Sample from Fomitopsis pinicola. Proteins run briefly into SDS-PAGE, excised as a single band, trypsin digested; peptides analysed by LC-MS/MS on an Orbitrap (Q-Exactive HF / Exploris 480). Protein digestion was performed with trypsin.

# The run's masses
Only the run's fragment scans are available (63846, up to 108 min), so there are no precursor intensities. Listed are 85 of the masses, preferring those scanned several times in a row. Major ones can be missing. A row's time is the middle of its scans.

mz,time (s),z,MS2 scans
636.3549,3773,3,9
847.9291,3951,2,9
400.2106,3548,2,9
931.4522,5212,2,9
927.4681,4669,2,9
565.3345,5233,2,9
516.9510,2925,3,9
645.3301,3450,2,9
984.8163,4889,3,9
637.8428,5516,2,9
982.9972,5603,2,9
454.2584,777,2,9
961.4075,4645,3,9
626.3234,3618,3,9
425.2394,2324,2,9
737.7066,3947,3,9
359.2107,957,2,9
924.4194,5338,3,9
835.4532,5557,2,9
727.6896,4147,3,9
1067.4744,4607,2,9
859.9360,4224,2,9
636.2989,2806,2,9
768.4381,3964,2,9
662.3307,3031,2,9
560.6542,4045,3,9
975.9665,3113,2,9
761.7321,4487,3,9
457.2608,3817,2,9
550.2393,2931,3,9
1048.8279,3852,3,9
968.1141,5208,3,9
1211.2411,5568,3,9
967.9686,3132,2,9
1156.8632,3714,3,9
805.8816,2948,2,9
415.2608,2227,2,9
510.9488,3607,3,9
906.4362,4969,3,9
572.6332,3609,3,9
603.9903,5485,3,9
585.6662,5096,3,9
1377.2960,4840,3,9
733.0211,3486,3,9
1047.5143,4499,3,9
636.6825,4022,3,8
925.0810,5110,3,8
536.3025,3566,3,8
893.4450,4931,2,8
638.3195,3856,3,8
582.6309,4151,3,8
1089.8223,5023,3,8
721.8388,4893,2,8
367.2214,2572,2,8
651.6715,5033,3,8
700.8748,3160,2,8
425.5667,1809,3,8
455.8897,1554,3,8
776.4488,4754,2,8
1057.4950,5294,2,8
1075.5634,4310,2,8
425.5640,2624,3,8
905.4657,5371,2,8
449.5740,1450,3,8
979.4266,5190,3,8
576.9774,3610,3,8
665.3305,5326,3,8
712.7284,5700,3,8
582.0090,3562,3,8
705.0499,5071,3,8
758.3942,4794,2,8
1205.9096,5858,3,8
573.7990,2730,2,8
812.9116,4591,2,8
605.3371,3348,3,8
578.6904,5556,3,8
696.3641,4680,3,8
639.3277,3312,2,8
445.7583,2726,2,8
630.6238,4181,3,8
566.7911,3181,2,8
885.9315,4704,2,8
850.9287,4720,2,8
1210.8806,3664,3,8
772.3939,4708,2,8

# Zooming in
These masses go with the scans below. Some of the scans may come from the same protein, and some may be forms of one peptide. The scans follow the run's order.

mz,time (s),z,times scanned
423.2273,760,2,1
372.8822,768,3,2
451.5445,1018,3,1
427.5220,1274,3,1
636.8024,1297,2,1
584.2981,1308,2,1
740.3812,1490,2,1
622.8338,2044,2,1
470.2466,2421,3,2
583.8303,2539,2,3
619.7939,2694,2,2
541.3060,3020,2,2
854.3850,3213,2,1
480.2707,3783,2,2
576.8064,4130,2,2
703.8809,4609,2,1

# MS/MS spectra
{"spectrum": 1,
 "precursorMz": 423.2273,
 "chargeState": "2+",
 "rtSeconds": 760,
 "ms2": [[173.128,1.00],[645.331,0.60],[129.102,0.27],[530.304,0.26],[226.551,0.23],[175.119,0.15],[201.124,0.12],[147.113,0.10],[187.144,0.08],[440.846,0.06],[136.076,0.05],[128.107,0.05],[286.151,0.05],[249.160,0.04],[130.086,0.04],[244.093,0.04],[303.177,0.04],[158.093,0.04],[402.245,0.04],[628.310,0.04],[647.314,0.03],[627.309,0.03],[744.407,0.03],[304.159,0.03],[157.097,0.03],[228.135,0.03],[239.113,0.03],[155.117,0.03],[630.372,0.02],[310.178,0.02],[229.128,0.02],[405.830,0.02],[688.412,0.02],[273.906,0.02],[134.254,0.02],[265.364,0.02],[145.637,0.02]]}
Ion assignments: 129.102 [int. VG-28], 157.097 [int. VG], 158.093 [y1-17], 173.128 [a2], 175.119 [y1], 201.124 [b2], 228.135 [int. GAV], 229.128 [y2-17], 244.093 [int. DGA], 286.151 [y3-17], 303.177 [y3], 402.245 [y4], 530.304 [y6], 628.310 [y7-17], 645.331 [y7]
Peptide call: TVDGAVGAR [very high]

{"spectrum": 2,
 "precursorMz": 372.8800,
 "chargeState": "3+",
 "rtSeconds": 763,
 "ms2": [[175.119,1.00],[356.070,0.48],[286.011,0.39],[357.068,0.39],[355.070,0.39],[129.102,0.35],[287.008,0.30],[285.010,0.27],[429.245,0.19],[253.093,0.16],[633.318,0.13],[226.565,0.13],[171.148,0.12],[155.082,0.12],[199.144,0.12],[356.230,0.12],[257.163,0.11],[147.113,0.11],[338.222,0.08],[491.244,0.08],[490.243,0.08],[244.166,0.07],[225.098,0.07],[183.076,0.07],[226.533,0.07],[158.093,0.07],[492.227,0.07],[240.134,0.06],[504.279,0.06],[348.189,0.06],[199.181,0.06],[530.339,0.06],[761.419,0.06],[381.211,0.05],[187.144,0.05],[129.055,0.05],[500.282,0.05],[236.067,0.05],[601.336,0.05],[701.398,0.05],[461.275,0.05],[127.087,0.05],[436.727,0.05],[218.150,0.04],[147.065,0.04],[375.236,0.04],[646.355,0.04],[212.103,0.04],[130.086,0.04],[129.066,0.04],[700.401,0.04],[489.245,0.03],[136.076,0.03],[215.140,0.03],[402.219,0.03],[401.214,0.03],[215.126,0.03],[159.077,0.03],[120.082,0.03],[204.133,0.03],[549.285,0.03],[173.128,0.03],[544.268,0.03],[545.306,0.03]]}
Ion assignments: 158.093 [y1-17], 175.119 [y1], 199.181 [a2], 257.163 [y2-17], 375.236 [y3], 381.211 [y6(2+)], 436.727 [y7-18(2+)], 504.279 [y4], 633.318 [y5], 761.419 [y6]
Peptide call: IIEKEETVR [very high]

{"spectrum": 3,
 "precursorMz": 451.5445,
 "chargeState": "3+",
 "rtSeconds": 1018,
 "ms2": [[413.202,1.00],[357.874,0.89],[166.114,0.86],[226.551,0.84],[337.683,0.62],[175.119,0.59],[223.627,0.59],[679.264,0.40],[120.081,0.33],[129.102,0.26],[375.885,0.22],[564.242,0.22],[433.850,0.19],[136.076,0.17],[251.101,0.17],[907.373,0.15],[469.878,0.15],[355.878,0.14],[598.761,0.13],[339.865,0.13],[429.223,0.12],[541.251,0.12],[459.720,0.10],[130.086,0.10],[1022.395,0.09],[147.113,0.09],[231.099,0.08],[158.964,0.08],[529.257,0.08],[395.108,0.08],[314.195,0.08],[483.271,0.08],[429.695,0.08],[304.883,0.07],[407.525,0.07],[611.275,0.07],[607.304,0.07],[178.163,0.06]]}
Ion assignments: 136.076 [imm. Y], 166.114 [y2(2+)], 175.119 [y1], 223.627 [y3(2+)], 251.101 [a2], 314.195 [y2-17], 337.683 [y5(2+)], 413.202 [y9(3+)], 429.223 [y3-17], 459.720 [y7(2+)], 529.257 [y8-17(2+)], 564.242 [b4], 679.264 [b5], 907.373 [b7], 1022.395 [b8]
Peptide call: DYREDVEDRR [very high]

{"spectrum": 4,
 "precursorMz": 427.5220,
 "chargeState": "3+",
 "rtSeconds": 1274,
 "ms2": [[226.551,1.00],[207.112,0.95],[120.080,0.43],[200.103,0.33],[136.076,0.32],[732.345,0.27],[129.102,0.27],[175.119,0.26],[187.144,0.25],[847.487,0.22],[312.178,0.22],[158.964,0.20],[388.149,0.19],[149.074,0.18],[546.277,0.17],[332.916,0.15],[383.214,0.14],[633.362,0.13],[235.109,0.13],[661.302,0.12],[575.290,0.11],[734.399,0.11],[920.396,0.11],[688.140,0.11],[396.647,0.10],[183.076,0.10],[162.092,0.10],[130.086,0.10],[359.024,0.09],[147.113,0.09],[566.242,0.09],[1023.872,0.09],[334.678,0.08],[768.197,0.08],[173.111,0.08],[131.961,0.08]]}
Ion assignments: 136.076 [imm. Y], 175.119 [y1], 312.178 [y2], 383.214 [y3], 546.277 [y4], 661.302 [y5], 732.345 [y6], 920.396 [y8]
Peptide call: MQTGMADYAHR [very high]

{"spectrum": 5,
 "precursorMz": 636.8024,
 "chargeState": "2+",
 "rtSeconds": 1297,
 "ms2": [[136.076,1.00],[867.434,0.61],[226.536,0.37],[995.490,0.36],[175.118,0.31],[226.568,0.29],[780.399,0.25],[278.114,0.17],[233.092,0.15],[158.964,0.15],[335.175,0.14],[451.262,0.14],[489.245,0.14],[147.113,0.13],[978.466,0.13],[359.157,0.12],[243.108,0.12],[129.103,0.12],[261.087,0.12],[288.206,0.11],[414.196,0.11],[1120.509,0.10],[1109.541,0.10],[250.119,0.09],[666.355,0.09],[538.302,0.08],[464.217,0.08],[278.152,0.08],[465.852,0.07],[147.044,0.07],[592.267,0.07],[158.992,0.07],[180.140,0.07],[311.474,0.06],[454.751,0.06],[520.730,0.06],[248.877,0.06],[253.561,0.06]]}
Ion assignments: 136.076 [imm. Y], 175.118 [y1], 243.108 [int. NQ], 250.119 [a2], 261.087 [b2-17], 278.114 [b2], 288.206 [y2], 451.262 [y3], 489.245 [y8-18(2+)], 538.302 [y4], 666.355 [y5], 780.399 [y6], 867.434 [y7], 978.466 [y8-17], 995.490 [y8], 1109.541 [y9]
Peptide call: YNQSNQSYLR [very high]

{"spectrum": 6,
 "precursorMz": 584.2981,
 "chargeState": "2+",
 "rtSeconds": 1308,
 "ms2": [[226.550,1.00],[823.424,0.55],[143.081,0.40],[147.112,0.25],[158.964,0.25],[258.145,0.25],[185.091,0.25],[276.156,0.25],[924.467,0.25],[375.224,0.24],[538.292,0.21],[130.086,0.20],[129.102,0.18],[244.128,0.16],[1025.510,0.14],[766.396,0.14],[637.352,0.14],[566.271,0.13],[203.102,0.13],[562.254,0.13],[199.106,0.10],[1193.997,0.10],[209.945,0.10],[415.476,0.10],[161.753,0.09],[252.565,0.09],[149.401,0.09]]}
Ion assignments: 129.102 [y1-18], 130.086 [y1-17], 143.081 [b2], 147.112 [y1], 185.091 [int. TT-18], 203.102 [int. TT], 244.128 [b3], 258.145 [y2-18], 276.156 [y2], 375.224 [y3], 538.292 [y4], 637.352 [y5], 766.396 [y6], 823.424 [y7], 924.467 [y8], 1025.510 [y9]
Peptide call: AATTGEVYVEK [very high]

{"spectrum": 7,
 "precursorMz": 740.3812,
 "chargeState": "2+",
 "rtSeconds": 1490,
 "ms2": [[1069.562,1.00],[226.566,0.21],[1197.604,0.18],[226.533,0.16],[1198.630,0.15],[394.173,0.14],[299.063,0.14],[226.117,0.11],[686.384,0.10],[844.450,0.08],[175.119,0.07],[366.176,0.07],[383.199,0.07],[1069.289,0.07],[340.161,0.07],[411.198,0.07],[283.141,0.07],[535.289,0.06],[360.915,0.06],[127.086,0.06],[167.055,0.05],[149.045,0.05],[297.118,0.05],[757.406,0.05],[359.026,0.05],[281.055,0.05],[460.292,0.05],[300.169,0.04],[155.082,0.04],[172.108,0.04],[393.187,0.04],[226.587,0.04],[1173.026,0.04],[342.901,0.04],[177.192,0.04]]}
Ion assignments: 127.086 [a2], 155.082 [b2], 175.119 [y1], 226.117 [int. PQ], 283.141 [b3], 340.161 [b4], 393.187 [b5-18], 394.173 [b5-17], 411.198 [b5], 460.292 [y4], 535.289 [y10(2+)], 686.384 [y6], 844.450 [y8], 1069.562 [y10]
Peptide call: GPQGAPQSAPETIAR [very high]

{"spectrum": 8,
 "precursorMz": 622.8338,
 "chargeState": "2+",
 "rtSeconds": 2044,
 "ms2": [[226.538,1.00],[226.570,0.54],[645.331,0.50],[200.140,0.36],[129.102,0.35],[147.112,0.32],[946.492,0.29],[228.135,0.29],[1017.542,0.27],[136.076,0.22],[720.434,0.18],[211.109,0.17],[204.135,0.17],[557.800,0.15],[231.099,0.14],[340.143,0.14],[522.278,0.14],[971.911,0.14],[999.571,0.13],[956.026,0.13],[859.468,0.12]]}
Ion assignments: 200.140 [a2], 211.109 [b2-17], 228.135 [b2], 645.331 [y7], 859.468 [y9], 946.492 [y10], 1017.542 [y11]
Peptide call: NLASTLPGGTGTR [high]

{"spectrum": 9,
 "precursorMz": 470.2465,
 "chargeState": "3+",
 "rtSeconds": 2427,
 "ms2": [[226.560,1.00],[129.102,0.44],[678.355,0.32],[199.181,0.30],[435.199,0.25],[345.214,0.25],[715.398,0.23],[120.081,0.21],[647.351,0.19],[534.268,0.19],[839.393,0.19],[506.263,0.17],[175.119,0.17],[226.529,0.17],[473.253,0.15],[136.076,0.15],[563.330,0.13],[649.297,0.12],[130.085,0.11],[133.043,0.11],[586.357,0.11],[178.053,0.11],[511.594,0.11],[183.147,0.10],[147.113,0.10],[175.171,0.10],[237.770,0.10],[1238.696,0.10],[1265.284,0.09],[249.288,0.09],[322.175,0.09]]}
Ion assignments: 129.102 [y1-18], 130.085 [y1-17], 133.043 [imm. C(cam)], 136.076 [imm. Y], 147.113 [y1], 435.199 [b3], 534.268 [b4], 647.351 [b5], 649.297 [y5]
Peptide call: YRDVILDVC[+57.0215]QK [very high]

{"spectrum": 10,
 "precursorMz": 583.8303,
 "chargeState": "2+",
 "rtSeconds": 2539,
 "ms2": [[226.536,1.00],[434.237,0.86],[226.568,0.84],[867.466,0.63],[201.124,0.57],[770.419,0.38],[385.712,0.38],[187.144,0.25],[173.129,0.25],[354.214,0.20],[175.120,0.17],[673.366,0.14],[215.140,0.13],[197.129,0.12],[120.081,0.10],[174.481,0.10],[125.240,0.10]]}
Ion assignments: 173.129 [a2], 175.120 [y1], 197.129 [int. VP], 201.124 [b2], 385.712 [y7(2+)], 434.237 [y8(2+)], 673.366 [y6], 770.419 [y7], 867.466 [y8]
Peptide call: SIVPPGAQLER [very high]

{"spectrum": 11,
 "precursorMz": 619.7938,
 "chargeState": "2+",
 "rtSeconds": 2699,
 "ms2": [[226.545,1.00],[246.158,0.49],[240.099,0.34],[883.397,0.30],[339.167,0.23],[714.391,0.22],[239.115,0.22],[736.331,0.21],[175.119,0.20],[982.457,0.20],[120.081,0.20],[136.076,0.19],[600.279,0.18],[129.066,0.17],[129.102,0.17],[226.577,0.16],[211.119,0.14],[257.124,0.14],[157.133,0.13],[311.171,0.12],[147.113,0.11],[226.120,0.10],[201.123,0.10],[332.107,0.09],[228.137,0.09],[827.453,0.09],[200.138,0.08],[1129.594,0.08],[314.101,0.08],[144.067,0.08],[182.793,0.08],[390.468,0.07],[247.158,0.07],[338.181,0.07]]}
Ion assignments: 120.081 [imm. F], 136.076 [imm. Y], 175.119 [y1], 239.115 [b2-18], 240.099 [b2-17], 246.158 [y2], 257.124 [b2], 338.181 [b3-18], 339.167 [b3-17], 600.279 [b5-18], 736.331 [y6], 883.397 [y7], 982.457 [y8]
Peptide call: QQVFDPYDAR [very high]

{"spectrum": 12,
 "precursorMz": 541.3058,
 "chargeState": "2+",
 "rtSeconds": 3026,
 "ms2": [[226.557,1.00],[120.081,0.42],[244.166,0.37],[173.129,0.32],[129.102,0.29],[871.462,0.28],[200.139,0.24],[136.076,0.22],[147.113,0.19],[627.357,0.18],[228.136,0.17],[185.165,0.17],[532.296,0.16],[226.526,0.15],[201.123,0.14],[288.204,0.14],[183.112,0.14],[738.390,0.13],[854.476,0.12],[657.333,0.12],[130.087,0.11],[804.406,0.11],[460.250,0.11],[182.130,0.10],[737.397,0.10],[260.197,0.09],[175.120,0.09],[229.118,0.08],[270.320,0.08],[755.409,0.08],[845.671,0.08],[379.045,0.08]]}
Ion assignments: 120.081 [imm. F], 129.102 [y1-18], 130.087 [y1-17], 136.076 [imm. Y], 147.113 [y1], 200.139 [a2], 228.136 [b2], 260.197 [y2], 532.296 [prec-18(2+)], 657.333 [b6-18], 755.409 [y6], 804.406 [b7-18], 854.476 [y7]
Peptide call: QVVQGYFLK [very high]

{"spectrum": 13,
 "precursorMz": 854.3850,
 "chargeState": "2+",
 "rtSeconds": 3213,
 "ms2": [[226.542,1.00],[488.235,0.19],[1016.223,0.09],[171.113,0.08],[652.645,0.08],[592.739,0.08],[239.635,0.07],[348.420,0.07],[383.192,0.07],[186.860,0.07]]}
Ion assignments: 171.113 [b2], 488.235 [y4]
Peptide call: GLDTIEDDM[+15.9949]TLPDEK [low]

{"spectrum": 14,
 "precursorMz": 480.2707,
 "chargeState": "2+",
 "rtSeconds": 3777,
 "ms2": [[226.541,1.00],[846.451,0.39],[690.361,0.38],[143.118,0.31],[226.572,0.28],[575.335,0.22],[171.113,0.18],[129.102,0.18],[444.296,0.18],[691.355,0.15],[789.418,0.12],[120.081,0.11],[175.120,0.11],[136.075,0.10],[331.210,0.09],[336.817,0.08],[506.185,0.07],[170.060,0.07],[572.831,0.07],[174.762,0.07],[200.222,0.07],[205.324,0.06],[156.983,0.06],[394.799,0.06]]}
Ion assignments: 143.118 [a2], 171.113 [b2], 175.120 [y1], 331.210 [y3], 444.296 [y4], 575.335 [y5], 690.361 [y6], 846.451 [y8]
Peptide call: LGVDMLVGR [very high]

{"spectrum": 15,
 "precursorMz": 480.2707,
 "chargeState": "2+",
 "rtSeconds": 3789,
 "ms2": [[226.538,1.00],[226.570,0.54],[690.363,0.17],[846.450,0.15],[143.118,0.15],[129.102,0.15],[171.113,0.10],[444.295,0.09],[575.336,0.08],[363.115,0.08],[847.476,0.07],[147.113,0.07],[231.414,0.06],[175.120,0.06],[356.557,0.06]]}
Same precursor as scan 14 and at about the same time. Shared peaks include that scan's b2, y1, y4, y5, y6 and y8.
Ion assignments: 143.118 [a2], 171.113 [b2], 175.120 [y1], 444.295 [y4], 575.336 [y5], 690.363 [y6], 846.450 [y8]
Peptide call: LGVDMLVGR [very high]

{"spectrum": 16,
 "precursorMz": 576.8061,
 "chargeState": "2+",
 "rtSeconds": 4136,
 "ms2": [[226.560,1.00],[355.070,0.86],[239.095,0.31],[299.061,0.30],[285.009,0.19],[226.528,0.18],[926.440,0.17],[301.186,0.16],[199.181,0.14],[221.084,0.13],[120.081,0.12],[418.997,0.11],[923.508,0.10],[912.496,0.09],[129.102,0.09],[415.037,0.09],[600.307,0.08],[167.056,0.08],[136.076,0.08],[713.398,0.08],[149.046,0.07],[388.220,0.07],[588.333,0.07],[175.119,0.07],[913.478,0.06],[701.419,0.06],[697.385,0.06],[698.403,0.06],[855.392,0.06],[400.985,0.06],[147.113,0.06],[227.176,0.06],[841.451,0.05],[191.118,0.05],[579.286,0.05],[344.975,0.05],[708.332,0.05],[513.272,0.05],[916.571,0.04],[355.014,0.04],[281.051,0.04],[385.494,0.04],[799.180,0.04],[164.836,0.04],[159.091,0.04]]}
Ion assignments: 120.081 [imm. F], 175.119 [y1], 199.181 [a2], 227.176 [b2], 579.286 [y5], 708.332 [y6], 855.392 [y7], 926.440 [y8]
Peptide call: ILAFEGAFER [high]
Probable co-eluting peptide: QRIDSIQALLTVSPGK [z=3] - 147.113 [y1], 301.186 [y3], 388.220 [y4], 588.333 [y6], 600.307 [b5], 701.419 [y7], 713.398 [b6], 841.451 [b7], 912.496 [b8]

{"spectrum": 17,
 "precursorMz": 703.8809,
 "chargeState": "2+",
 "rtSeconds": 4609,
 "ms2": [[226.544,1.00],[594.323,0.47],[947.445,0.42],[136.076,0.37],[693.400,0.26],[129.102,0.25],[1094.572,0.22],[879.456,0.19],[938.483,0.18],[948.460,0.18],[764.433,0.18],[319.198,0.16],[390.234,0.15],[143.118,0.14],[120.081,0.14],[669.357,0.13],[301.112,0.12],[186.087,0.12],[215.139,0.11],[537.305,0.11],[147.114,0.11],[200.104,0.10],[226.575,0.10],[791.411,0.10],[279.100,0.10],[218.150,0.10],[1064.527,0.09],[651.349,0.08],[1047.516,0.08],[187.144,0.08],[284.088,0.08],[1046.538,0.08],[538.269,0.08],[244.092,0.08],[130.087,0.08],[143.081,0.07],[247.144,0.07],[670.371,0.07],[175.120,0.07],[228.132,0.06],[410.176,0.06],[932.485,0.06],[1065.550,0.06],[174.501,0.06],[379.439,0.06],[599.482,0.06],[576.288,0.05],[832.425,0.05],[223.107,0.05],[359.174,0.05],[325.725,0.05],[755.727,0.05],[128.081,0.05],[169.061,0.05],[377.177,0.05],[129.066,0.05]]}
Ion assignments: 120.081 [imm. F], 143.081 [b2], 175.120 [y1], 200.104 [b3], 791.411 [y6], 938.483 [y7], 1094.572 [y9]
Peptide call: AAGLGVFQNFVQR [high]
Probable co-eluting peptide: KYYTIYDVGQDAVGFATAK [z=3] - 147.114 [y1], 218.150 [y2], 319.198 [y3], 390.234 [y4], 537.305 [y5], 594.323 [y6], 669.357 [b5], 764.433 [y8], 832.425 [b6], 879.456 [y9], 947.445 [b7]

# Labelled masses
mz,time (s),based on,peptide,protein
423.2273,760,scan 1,TVDGAVGAR,Acetyltransferase component of pyruvate dehydrogenase complex (S8EFU5)
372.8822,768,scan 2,IIEKEETVR,FAD-binding domain-containing protein (S8FG43)
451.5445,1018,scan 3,DYREDVEDRR,Squalene synthase (S8ED48)
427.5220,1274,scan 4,MQTGMADYAHR,Squalene synthase (S8ED48)
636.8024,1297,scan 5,YNQSNQSYLR,Vesicle tethering protein Uso1/P115-like head domain-containing protein (S8EB10)
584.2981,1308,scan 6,AATTGEVYVEK,Squalene synthase (S8ED48)
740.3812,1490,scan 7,GPQGAPQSAPETIAR,Vesicle tethering protein Uso1/P115-like head domain-containing protein (S8EB10)
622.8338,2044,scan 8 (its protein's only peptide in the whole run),NLASTLPGGTGTR,ATP-dependent RNA helicase (S8DXQ9) (rests on one peptide)
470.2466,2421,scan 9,YRDVILDVC[+57.0215]QK,Squalene synthase (S8ED48)
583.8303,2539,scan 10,SIVPPGAQLER,Vesicle tethering protein Uso1/P115-like head domain-containing protein (S8EB10)
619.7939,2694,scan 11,QQVFDPYDAR,Squalene synthase (S8ED48)
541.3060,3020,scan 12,QVVQGYFLK,Vesicle tethering protein Uso1/P115-like head domain-containing protein (S8EB10)
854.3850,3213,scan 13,GLDTIEDDM[+15.9949]TLPDEK (uncertain),"Squalene synthase (S8ED48), if the peptide is right"
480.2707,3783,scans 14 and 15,LGVDMLVGR,Vesicle tethering protein Uso1/P115-like head domain-containing protein (S8EB10)
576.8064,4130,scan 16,ILAFEGAFER,Vesicle tethering protein Uso1/P115-like head domain-containing protein (S8EB10)
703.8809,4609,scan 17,AAGLGVFQNFVQR,Vesicle tethering protein Uso1/P115-like head domain-containing protein (S8EB10)

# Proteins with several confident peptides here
- Scans 3, 4, 6, 9 and 11: 5 peptides of Squalene synthase (FOMPIDRAFT_1023447, S8ED48, Fomitopsis schrenkii). These scans cover residues 150-182, 237-246 and 416-425 of its 498 residues. Scan 13 may belong here too.
- Scans 5, 7, 10, 12, 14, 15, 16 and 17: 7 peptides of Vesicle tethering protein Uso1/P115-like head domain-containing protein (FOMPIDRAFT_1060413, S8EB10, Fomitopsis schrenkii). These scans cover residues 13-27, 152-160, 200-209, 239-248, 408-420, 486-496 and 634-642 of its 832 residues.